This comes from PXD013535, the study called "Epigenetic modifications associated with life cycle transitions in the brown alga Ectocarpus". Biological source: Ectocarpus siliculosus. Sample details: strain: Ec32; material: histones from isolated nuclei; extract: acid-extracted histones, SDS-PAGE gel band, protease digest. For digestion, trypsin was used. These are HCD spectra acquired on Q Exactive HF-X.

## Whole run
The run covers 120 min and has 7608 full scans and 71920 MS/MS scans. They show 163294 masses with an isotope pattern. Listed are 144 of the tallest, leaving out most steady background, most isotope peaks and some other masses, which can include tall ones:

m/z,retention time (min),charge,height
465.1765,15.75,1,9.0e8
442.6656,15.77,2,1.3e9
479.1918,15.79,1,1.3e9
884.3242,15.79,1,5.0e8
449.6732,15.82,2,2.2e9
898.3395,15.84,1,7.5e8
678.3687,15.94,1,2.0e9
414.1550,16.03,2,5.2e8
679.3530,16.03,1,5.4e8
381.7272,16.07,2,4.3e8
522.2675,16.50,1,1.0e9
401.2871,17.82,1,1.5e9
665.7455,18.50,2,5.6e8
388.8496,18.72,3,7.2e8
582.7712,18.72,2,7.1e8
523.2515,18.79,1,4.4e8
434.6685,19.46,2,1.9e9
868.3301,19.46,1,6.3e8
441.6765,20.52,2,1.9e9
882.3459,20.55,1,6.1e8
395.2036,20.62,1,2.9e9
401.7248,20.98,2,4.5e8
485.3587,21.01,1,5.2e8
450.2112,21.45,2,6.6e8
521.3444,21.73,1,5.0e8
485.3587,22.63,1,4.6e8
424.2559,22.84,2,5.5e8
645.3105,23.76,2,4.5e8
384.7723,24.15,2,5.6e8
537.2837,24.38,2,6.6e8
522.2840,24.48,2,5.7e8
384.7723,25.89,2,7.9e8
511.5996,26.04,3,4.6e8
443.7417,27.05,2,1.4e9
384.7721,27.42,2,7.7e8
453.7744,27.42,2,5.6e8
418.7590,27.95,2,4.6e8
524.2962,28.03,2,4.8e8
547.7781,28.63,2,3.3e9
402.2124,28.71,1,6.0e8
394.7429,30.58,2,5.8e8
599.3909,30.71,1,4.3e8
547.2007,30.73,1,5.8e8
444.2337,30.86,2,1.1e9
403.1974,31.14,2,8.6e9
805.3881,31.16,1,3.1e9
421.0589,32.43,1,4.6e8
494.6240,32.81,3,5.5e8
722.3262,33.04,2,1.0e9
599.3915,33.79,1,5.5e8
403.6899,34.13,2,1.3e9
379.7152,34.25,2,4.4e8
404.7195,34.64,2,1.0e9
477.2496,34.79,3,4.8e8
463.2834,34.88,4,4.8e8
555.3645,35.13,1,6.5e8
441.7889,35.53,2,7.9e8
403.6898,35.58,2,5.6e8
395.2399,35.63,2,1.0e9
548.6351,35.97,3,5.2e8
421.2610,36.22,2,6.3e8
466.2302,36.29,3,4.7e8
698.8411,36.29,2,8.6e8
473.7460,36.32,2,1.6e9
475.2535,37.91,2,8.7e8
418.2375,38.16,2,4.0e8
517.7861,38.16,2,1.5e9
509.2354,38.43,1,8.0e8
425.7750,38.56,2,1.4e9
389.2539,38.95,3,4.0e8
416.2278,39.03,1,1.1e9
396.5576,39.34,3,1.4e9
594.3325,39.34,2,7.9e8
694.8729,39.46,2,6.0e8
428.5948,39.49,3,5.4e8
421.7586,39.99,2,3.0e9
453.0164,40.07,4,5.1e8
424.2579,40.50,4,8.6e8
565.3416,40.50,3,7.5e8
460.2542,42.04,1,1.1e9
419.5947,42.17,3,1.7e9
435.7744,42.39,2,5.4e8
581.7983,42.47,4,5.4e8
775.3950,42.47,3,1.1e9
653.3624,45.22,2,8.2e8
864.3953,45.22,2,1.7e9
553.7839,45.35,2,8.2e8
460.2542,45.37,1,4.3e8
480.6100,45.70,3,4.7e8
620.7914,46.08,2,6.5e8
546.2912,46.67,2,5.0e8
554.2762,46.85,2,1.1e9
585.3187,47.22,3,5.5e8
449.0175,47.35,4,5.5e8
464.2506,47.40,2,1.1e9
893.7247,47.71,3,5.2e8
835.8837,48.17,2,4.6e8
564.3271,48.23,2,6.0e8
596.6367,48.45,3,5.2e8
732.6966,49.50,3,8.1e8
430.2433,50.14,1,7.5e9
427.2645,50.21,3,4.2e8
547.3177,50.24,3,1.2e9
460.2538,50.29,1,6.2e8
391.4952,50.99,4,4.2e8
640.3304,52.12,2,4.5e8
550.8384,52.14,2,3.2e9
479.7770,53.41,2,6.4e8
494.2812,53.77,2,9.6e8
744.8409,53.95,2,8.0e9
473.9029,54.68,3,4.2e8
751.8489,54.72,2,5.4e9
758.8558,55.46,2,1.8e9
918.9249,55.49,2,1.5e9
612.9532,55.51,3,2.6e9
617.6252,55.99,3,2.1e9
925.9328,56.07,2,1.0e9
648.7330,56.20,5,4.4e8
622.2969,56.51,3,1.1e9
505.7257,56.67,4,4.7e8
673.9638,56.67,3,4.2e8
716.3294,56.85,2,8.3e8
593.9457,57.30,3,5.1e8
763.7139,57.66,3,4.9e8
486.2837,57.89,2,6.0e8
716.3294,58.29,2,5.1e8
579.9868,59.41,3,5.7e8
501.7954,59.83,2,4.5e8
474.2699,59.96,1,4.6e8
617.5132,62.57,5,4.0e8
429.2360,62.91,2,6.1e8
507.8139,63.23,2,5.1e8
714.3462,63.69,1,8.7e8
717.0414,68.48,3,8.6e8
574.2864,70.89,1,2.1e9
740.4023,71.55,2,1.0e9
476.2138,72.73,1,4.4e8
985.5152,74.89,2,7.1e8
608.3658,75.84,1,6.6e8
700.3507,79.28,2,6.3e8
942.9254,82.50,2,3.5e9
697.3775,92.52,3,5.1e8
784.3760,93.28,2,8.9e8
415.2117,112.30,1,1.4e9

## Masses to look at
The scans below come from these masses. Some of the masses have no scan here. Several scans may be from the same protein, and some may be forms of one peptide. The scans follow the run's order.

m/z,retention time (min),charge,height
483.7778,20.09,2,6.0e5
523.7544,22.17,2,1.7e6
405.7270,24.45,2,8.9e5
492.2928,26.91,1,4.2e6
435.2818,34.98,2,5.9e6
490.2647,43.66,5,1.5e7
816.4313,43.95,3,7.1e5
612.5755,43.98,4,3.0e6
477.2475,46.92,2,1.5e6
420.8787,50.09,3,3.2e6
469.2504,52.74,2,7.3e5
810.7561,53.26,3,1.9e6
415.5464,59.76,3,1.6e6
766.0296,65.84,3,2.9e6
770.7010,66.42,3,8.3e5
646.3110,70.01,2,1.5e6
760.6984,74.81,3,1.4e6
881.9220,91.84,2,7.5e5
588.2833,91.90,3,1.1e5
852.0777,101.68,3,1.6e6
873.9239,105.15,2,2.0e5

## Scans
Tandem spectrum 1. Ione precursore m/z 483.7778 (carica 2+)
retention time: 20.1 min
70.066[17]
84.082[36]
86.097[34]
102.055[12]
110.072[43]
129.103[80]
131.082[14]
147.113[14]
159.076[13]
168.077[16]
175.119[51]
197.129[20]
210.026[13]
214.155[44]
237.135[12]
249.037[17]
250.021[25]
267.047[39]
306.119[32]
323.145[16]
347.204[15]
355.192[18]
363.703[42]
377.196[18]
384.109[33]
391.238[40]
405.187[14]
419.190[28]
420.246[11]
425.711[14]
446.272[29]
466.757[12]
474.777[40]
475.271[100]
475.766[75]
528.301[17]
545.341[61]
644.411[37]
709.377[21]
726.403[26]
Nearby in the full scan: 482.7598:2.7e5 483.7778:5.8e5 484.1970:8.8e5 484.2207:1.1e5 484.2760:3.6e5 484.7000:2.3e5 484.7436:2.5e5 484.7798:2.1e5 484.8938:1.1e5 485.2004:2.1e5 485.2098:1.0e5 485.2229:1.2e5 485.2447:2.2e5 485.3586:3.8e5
Plausible peptides:
#1 QGHVVVATR, 0.99
Identified fragments: 110.072 imm H | 168.077 b2-H2O | 175.119 y1 | 237.135 int. HV | 306.119 b3-NH3 | 323.145 b3 | 347.204 y3 | 391.238 y7++ | 405.187 b4-NH3 | 446.272 y4 | 474.777 precursor-H2O++ | 545.341 y5 | 644.411 y6

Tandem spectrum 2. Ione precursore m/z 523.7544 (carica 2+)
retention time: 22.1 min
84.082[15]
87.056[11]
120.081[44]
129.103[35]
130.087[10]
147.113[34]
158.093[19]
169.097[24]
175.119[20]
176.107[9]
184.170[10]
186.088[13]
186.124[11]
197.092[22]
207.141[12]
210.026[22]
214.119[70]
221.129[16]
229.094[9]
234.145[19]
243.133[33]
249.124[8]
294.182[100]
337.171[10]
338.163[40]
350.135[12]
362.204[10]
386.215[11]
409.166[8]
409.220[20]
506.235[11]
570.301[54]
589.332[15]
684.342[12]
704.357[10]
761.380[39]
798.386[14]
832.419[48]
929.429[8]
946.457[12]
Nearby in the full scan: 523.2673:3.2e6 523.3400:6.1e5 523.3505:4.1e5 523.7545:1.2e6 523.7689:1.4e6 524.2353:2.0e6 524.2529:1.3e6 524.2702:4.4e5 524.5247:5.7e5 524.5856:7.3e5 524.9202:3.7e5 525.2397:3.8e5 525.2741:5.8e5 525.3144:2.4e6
Plausible peptides:
#1 FTNNPSPNR, 0.99
Identified fragments: 87.056 imm N | 120.081 imm F | 158.093 y1-NH3 | 175.119 y1 | 221.129 a2 | 249.124 b2 | 386.215 y3 | 570.301 y5 | 684.342 y6 | 798.386 y7

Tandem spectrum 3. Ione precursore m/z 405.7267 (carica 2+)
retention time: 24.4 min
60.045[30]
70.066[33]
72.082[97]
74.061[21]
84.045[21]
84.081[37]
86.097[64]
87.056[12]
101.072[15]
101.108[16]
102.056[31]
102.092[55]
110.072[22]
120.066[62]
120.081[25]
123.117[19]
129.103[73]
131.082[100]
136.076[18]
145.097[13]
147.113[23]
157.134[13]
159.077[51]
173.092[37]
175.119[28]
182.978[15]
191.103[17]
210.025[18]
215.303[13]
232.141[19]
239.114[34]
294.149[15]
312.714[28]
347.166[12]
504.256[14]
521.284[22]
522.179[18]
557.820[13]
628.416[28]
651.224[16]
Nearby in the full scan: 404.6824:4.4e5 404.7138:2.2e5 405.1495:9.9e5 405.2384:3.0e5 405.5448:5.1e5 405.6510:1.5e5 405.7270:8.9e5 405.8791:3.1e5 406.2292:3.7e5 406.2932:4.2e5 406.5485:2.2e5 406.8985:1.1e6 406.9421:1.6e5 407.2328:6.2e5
Plausible peptides:
#1 QGHVVVAT, 0.60
Identified fragments: 72.082 imm V | 74.061 imm T | 84.045 imm Q-NH3 | 101.072 a1 | 102.056 y1-H2O | 110.072 imm H | 120.066 y1 | 173.092 y2-H2O | 191.103 y2 | 504.256 b5-NH3 | 521.284 b5

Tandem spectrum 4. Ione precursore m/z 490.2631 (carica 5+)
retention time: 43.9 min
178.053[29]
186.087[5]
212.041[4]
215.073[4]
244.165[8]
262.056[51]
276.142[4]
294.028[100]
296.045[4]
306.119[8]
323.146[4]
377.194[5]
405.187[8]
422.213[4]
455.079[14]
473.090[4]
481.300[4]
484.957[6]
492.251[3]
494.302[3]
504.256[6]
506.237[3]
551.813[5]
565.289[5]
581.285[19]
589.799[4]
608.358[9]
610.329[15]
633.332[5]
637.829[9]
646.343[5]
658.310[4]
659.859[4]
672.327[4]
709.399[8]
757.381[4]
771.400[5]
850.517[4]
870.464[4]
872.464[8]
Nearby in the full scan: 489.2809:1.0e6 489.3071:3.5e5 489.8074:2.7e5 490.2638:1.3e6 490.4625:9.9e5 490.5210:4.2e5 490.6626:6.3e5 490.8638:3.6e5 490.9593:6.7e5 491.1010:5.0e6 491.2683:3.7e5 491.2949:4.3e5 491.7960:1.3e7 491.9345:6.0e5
Plausible peptides:
#1 QGHVVVATRDDLVGQYVGHTAPK, 0.90
Identified fragments: 186.087 b2 | 244.165 y2 | 306.119 b3-NH3 | 323.146 b3 | 405.187 b4-NH3 | 422.213 b4 | 492.251 y9-NH3++ | 504.256 b5-NH3 | 581.285 b11-NH3++ | 589.799 b11++ | 610.329 y6 | 637.829 b12-NH3++ | 646.343 b12++ | 709.399 y7 | 872.464 y8

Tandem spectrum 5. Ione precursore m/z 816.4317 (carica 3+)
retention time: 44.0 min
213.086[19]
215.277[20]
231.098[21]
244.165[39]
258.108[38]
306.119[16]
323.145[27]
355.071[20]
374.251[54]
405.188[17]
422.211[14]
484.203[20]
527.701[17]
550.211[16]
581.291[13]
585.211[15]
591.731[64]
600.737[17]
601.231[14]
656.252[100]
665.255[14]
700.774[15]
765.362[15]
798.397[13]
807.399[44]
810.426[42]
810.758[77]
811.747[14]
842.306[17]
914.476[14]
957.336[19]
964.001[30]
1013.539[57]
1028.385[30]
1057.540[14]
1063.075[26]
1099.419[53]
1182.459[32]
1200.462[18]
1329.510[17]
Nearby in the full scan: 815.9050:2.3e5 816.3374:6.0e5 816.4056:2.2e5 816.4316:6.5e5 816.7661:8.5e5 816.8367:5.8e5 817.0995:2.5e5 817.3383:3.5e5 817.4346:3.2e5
The same neutral mass as scan 4, in a different charge state and at about the same time. Recurring here: that scan's b3, b4 and y2.
Plausible peptides:
#1 QGHVVVATRDDLVGQYVGHTAPK, 0.90
Identified fragments: 244.165 y2 | 306.119 b3-NH3 | 323.145 b3 | 405.188 b4-NH3 | 422.211 b4 | 581.291 b11-NH3++ | 810.426 precursor-H2O+++ | 810.758 precursor-NH3+++ | 914.476 y17++ | 964.001 y18++ | 1013.539 y19++ | 1057.540 y10 | 1063.075 y20++

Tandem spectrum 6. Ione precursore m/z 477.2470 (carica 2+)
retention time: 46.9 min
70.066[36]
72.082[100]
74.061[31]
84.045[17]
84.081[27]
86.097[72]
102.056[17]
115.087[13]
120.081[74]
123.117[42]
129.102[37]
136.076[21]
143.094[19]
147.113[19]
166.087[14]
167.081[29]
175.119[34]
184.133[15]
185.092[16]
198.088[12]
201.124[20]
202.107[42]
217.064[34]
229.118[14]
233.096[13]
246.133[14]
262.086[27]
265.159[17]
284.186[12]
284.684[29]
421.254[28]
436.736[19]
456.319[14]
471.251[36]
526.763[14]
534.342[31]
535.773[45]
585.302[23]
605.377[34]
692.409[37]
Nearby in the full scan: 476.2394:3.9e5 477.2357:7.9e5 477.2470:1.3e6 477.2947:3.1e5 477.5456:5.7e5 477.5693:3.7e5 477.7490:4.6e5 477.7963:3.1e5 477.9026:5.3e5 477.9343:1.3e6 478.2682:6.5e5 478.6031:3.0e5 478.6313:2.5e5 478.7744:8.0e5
Plausible peptides:
#1 M(ox)NSAIRVF, 0.99
Identified fragments: 72.082 imm V | 86.097 imm L/I | 120.081 imm F | 166.087 y1 | 198.088 b2-CH4SO | 262.086 b2 | 421.254 y3 | 534.342 y4 | 605.377 y5 | 692.409 y6

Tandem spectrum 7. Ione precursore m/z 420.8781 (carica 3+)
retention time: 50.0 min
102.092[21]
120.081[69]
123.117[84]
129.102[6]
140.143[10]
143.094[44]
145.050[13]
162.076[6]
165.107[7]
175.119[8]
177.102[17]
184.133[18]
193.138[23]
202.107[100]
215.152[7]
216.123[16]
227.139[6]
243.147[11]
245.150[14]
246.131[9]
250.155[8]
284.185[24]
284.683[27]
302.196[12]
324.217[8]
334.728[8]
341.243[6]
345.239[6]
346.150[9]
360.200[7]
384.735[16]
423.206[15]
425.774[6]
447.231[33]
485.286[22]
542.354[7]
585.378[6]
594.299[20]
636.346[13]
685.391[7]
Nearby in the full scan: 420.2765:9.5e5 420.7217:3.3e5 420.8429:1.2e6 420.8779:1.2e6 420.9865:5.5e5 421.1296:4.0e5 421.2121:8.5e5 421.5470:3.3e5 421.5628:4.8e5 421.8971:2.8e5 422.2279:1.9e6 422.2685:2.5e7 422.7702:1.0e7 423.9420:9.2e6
Plausible peptides:
#1 M(ox)KFPFFSNAR, 0.99
Identified fragments: 120.081 imm F | 175.119 y1 | 360.200 y3 | 423.206 b3 | 447.231 y4 | 594.299 y5

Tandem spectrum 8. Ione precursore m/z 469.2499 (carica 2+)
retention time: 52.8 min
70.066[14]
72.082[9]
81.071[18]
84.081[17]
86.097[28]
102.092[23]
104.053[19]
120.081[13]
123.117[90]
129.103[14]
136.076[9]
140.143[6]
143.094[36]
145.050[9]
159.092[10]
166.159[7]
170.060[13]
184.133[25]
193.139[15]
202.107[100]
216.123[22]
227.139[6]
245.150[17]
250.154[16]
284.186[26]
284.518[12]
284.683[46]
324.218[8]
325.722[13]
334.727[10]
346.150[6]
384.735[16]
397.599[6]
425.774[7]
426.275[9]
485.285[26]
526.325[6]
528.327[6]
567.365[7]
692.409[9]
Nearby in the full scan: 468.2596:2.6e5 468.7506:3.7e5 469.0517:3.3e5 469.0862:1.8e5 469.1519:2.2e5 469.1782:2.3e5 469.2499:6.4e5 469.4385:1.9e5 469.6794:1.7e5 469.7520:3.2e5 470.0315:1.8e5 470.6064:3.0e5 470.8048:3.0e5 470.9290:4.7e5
Plausible peptides:
#1 MNSAIRVF, 0.45
Identified fragments: 72.082 imm V | 86.097 imm L/I | 104.053 imm M | 120.081 imm F | 692.409 y6

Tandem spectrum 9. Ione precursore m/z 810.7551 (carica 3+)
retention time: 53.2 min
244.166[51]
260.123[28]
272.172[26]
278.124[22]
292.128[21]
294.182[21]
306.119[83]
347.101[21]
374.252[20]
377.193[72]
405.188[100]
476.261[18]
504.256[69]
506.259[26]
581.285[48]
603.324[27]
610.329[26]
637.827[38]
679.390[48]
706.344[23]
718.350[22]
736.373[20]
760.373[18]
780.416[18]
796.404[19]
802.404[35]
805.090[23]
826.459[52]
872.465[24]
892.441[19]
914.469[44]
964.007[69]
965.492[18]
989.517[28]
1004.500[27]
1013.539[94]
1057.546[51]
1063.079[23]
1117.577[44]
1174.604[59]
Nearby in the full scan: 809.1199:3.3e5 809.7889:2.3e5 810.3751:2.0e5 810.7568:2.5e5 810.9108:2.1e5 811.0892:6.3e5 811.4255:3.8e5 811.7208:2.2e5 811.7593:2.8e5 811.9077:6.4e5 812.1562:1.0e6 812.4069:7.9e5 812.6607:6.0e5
Compared with scan 5, the neutral mass is about 17.03 Da lighter. The peaks in common include that scan's y2, y10, y17++, y18++, y19++ and y20++. Shifted by that mass: scan 5's b3 to 306.119, b4 to 405.188.
Plausible peptides:
#1 (pyro)-QGHVVVATRDDLVGQYVGHTAPK, 0.90
Identified fragments: 244.166 y2 | 278.124 a3 | 292.128 int. QY | 306.119 b3 | 377.193 a4 | 405.188 b4 | 476.261 a5 | 504.256 b5 | 581.285 b11++ | 603.324 b6 | 610.329 y6 | 637.827 b12++ | 872.465 y8 | 914.469 y17++ | 964.007 y18++ | 1013.539 y19++ | 1057.546 y10 | 1063.079 y20++

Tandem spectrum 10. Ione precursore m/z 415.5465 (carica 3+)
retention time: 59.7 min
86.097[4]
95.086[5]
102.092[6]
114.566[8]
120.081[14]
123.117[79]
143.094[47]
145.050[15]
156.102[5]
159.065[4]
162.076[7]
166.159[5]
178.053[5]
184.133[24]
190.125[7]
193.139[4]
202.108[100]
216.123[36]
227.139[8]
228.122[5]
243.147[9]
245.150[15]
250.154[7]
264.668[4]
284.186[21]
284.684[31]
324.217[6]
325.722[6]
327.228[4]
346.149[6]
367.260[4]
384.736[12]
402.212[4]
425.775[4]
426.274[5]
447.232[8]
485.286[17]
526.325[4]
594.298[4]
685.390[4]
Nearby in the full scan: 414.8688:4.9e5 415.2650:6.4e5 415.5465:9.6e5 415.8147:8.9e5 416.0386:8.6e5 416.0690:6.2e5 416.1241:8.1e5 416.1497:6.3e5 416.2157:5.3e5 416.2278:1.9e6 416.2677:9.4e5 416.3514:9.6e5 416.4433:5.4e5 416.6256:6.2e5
Plausible peptides:
#1 MKFPFFSNAR, 0.60
Identified fragments: 120.081 imm F | 447.232 y4 | 594.298 y5

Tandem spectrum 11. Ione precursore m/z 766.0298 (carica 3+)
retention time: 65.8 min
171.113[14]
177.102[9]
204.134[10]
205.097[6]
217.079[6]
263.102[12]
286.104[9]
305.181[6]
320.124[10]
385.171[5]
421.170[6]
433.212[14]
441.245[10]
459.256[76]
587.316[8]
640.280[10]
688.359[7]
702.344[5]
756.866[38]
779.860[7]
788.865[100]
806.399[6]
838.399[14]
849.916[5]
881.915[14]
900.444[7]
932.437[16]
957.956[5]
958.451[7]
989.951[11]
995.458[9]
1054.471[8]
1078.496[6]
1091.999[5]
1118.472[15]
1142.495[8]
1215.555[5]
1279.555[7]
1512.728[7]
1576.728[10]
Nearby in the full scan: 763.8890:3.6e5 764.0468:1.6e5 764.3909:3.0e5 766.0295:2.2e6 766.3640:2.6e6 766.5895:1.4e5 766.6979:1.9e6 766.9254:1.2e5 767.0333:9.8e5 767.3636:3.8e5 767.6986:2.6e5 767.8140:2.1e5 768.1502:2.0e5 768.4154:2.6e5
Plausible peptides:
#1 LGFDTSVPSLHM(ox)C(cam)FTGAPGTGK, 0.99
Identified fragments: 171.113 b2 | 177.102 int. GF-CO | 204.134 y2 | 205.097 int. GF | 263.102 int. FD | 305.181 y3 | 320.124 int. GFD | 421.170 int. GFDT | 433.212 b4 | 441.245 y5-H2O | 459.256 y5 | 587.316 y7 | 640.280 y12++ | 688.359 y8 | 702.344 b7-H2O | 756.866 y15-CH4SO++ | 779.860 y15-H2O++ | 788.865 y15++ | 806.399 y16-CH4SO++ | 838.399 y16++ | 849.916 y17-CH4SO++ | 881.915 y17++ | 900.444 y18-CH4SO++ | 932.437 y18++ | 957.956 y19-CH4SO++ | 958.451 y19-CH4SO++ M+1 | 989.951 y19++ | 995.458 y10 | 1078.496 y11-CH4SO | 1091.999 y21++ | 1142.495 y11 | 1215.555 y12-CH4SO | 1279.555 y12 | 1512.728 y15-CH4SO | 1576.728 y15

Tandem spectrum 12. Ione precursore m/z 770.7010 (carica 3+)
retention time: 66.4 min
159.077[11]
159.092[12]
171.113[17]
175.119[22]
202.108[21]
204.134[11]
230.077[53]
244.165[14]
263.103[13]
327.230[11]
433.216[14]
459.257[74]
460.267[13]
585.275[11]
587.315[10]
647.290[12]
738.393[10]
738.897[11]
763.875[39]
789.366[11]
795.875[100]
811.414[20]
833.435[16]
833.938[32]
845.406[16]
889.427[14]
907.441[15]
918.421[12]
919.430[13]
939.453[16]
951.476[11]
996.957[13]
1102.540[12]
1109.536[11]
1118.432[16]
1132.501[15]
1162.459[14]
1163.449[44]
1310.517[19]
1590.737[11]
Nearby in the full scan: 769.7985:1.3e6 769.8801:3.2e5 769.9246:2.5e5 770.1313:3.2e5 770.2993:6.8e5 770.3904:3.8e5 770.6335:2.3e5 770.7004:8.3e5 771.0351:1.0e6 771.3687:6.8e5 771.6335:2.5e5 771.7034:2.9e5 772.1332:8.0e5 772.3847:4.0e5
Plausible peptides:
#1 LGFDTSVPSLHM(ox)C(pam)FTGAPGTGK, 0.35
Identified fragments: 171.113 b2 | 204.134 y2 | 459.257 y5 | 587.315 y7 | 647.290 y12++ | 763.875 y15-CH4SO++ | 795.875 y15++ | 845.406 y16++ | 939.453 y18++ | 996.957 y19++ | 1590.737 y15

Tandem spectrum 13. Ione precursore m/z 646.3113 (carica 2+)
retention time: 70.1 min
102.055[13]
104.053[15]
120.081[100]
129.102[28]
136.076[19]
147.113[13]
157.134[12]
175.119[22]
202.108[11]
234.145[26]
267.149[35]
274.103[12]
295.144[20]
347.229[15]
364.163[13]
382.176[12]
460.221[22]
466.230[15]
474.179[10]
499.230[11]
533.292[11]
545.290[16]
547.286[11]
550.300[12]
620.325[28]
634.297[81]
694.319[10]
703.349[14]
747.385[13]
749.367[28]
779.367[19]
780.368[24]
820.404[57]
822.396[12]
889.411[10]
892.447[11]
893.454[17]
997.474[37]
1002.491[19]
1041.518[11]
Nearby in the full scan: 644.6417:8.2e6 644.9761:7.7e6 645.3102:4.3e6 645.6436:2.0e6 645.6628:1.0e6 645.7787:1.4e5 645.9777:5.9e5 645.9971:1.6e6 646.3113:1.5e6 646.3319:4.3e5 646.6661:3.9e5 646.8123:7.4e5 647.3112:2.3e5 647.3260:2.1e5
Plausible peptides:
#1 FFSYIPGMSSR, 0.99
Identified fragments: 104.053 imm M | 120.081 imm F | 136.076 imm Y | 175.119 y1 | 267.149 a2 | 295.144 b2 | 364.163 b3-H2O | 382.176 b3 | 634.297 y6 | 747.385 y7 | 997.474 y9
Looks chimeric with: MNKSELIDAIAESADISK (3+), giving 147.113 y1 | 234.145 y2 | 347.229 y3 | 533.292 y5 | 620.325 y6 | 703.349 b6 | 749.367 y7 | 820.404 y8 | 1002.491 b9

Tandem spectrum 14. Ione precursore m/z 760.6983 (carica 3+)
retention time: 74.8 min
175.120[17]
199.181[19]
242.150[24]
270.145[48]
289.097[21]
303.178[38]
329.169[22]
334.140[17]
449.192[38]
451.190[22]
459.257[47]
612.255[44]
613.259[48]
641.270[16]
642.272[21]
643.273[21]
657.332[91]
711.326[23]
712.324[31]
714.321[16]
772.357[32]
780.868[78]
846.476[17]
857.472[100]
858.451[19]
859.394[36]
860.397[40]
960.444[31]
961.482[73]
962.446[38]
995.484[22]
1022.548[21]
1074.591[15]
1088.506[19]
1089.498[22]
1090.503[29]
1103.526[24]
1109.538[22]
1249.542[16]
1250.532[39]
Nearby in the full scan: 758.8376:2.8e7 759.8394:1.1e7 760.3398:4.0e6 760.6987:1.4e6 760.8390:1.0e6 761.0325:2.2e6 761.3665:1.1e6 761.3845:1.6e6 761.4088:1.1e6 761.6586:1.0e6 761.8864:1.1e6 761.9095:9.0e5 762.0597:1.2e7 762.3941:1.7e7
Plausible peptides:
#1 LGFDTSVPSLHMC(cam)FTGAPGTGK, 0.60
Identified fragments: 459.257 y5 | 714.321 b13-H2O++ | 772.357 y15-NH3++ | 780.868 y15++

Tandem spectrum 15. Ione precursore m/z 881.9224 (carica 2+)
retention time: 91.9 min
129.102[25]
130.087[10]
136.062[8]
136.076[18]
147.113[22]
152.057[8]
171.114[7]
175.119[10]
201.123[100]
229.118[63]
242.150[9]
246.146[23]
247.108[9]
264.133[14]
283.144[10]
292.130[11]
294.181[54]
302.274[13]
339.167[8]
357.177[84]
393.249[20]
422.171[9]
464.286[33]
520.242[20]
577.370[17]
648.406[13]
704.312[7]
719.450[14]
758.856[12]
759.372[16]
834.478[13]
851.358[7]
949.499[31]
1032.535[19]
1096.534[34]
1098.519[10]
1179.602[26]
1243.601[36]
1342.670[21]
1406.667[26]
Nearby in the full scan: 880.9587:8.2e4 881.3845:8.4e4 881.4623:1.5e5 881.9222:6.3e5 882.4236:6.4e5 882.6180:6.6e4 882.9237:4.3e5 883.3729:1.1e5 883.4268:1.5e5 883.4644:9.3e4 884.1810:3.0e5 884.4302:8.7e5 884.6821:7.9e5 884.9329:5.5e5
Plausible peptides:
#1 DLQYFM(ox)DDAALAVFK, 0.99
Identified fragments: 129.102 y1-H2O | 130.087 y1-NH3 | 136.076 imm Y | 147.113 y1 | 171.114 int. AV | 201.123 a2 | 229.118 b2 | 242.150 int. LQ | 264.133 int. QY-CO | 292.130 int. QY | 294.181 y2 | 339.167 b3-H2O | 357.177 b3 | 393.249 y3 | 464.286 y4 | 520.242 b4 | 577.370 y5 | 648.406 y6 | 719.450 y7 | 758.856 y13-H2O++ | 834.478 y8 | 949.499 y9 | 1032.535 y10-CH4SO | 1096.534 y10 | 1179.602 y11-CH4SO | 1243.601 y11 | 1342.670 y12-CH4SO | 1406.667 y12

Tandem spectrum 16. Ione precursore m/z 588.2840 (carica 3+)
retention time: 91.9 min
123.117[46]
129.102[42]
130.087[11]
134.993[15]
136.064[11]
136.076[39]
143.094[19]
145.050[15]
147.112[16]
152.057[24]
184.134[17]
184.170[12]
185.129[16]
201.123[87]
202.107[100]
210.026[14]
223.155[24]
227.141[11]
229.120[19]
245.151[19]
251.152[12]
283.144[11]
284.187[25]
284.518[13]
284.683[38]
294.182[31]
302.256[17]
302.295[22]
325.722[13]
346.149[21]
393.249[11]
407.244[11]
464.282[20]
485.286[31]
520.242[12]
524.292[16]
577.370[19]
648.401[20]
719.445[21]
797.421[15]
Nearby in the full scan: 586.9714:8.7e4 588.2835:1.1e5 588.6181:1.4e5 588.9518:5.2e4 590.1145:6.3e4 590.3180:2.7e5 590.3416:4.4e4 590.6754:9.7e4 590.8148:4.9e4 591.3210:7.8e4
Same neutral mass as scan 15, at another charge and at about the same time. Shared peaks include that scan's b4, y1, y2, y3, y4, y5, y6 and y7.
Plausible peptides:
#1 DLQYFM(ox)DDAALAVFK, 0.99
Identified fragments: 129.102 y1-H2O | 130.087 y1-NH3 | 136.076 imm Y | 147.112 y1 | 201.123 a2 | 229.120 b2 | 294.182 y2 | 393.249 y3 | 464.282 y4 | 520.242 b4 | 577.370 y5 | 648.401 y6 | 719.445 y7

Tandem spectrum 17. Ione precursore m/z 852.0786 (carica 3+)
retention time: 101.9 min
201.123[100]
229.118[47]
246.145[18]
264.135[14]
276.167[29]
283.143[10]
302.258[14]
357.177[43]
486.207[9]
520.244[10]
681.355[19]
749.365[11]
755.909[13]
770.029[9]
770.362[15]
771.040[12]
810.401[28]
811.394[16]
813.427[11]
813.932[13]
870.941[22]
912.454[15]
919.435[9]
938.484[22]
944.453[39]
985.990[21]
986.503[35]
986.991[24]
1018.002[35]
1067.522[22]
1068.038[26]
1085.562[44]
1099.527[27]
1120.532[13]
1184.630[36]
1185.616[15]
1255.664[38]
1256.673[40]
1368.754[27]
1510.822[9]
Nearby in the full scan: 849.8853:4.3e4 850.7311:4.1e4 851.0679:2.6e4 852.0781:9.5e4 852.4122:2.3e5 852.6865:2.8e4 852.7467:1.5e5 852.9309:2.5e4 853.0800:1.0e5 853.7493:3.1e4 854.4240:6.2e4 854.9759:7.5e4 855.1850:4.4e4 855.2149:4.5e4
Relative to scan 15, this peptide measures about 791.38 Da heavier. Shared peaks include that scan's b2, b3 and b4. Moved by the same mass: that scan's y1 to 938.484 (y7 here), y2 to 1085.562 (y8 here), y3 to 1184.630 (y9 here), y4 to 1255.664 (y10 here), y5 to 1368.754 (y11 here).
Plausible peptides:
#1 DLQYFM(ox)DDAALAVFKEYIETR, 0.99
Identified fragments: 201.123 a2 | 229.118 b2 | 276.167 y2 | 357.177 b3 | 520.244 b4 | 681.355 y5 | 755.909 y13++ | 810.401 y6 | 813.427 y14++ | 813.932 y14++ M+1 | 870.941 y15++ | 938.484 y7 | 944.453 y16++ | 985.990 y17-CH4SO++ | 1018.002 y17++ | 1067.522 y18-CH4SO++ | 1085.562 y8 | 1099.527 y18++ | 1184.630 y9 | 1255.664 y10 | 1256.673 y10 M+1 | 1368.754 y11 | 1510.822 y13

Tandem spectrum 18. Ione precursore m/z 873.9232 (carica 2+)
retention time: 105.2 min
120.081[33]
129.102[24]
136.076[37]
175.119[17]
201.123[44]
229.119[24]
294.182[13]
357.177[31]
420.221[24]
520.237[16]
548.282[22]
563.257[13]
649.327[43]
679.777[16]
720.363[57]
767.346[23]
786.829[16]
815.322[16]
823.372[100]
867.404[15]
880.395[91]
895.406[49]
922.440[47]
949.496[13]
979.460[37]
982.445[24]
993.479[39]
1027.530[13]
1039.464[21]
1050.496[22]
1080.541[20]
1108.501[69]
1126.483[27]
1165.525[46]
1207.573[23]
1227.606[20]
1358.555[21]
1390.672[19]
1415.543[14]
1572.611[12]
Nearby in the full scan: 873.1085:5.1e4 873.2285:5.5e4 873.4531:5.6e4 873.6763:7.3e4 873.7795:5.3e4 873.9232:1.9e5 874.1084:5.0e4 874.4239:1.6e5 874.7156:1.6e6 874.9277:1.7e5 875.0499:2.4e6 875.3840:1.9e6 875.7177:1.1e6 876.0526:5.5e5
Against scan 16, the neutral mass is about 16.00 Da lighter. Shared peaks include scan 16's b2, b4 and y2.
Plausible peptides:
#1 DLQYFMDDAALAVFK, 0.90
Identified fragments: 120.081 imm F | 129.102 y1-H2O | 136.076 imm Y | 201.123 a2 | 229.119 b2 | 294.182 y2 | 357.177 b3 | 520.237 b4 | 949.496 y9 | 1080.541 y10 | 1227.606 y11 | 1390.672 y12

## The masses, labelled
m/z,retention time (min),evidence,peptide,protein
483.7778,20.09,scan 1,QGHVVVATR,cbbX
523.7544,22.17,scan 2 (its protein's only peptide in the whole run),FTNNPSPNR,Uncharacterized protein (D7FMJ9) (rests on one peptide)
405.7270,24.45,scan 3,QGHVVVAT (uncertain),"cbbX, if the peptide is right"
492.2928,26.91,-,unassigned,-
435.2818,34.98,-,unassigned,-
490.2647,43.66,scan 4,QGHVVVATRDDLVGQYVGHTAPK,cbbX
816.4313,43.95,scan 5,QGHVVVATRDDLVGQYVGHTAPK,cbbX
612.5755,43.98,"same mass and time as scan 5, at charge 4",QGHVVVATRDDLVGQYVGHTAPK,cbbX
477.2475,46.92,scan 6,M(ox)NSAIRVF,cbbX
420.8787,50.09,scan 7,M(ox)KFPFFSNAR,cbbX
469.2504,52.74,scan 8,MNSAIRVF (only a guess),"cbbX, if the peptide is right"
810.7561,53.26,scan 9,(pyro)-QGHVVVATRDDLVGQYVGHTAPK,cbbX
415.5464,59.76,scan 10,MKFPFFSNAR (uncertain),"cbbX, if the peptide is right"
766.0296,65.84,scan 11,LGFDTSVPSLHM(ox)C(cam)FTGAPGTGK,cbbX
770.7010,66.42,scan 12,LGFDTSVPSLHM(ox)C(pam)FTGAPGTGK (only a guess),"cbbX, if the peptide is right"
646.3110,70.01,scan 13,FFSYIPGMSSR,cbbX
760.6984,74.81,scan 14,LGFDTSVPSLHMC(cam)FTGAPGTGK (uncertain),"cbbX, if the peptide is right"
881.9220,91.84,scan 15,DLQYFM(ox)DDAALAVFK,cbbX
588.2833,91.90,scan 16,DLQYFM(ox)DDAALAVFK,cbbX
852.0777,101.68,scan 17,DLQYFM(ox)DDAALAVFKEYIETR,cbbX
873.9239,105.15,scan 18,DLQYFMDDAALAVFK,cbbX

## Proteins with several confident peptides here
- Scans 1, 4, 5, 6, 7, 9, 11, 13, 15, 16, 17 and 18: 8 peptides of CbbX protein (cbbX, D8LPQ0). These scans cover residues 169-190, 209-231, 294-304, 329-359 and 370-377 of its 424 residues. Scans 3, 8, 10, 12 and 14 may belong here too.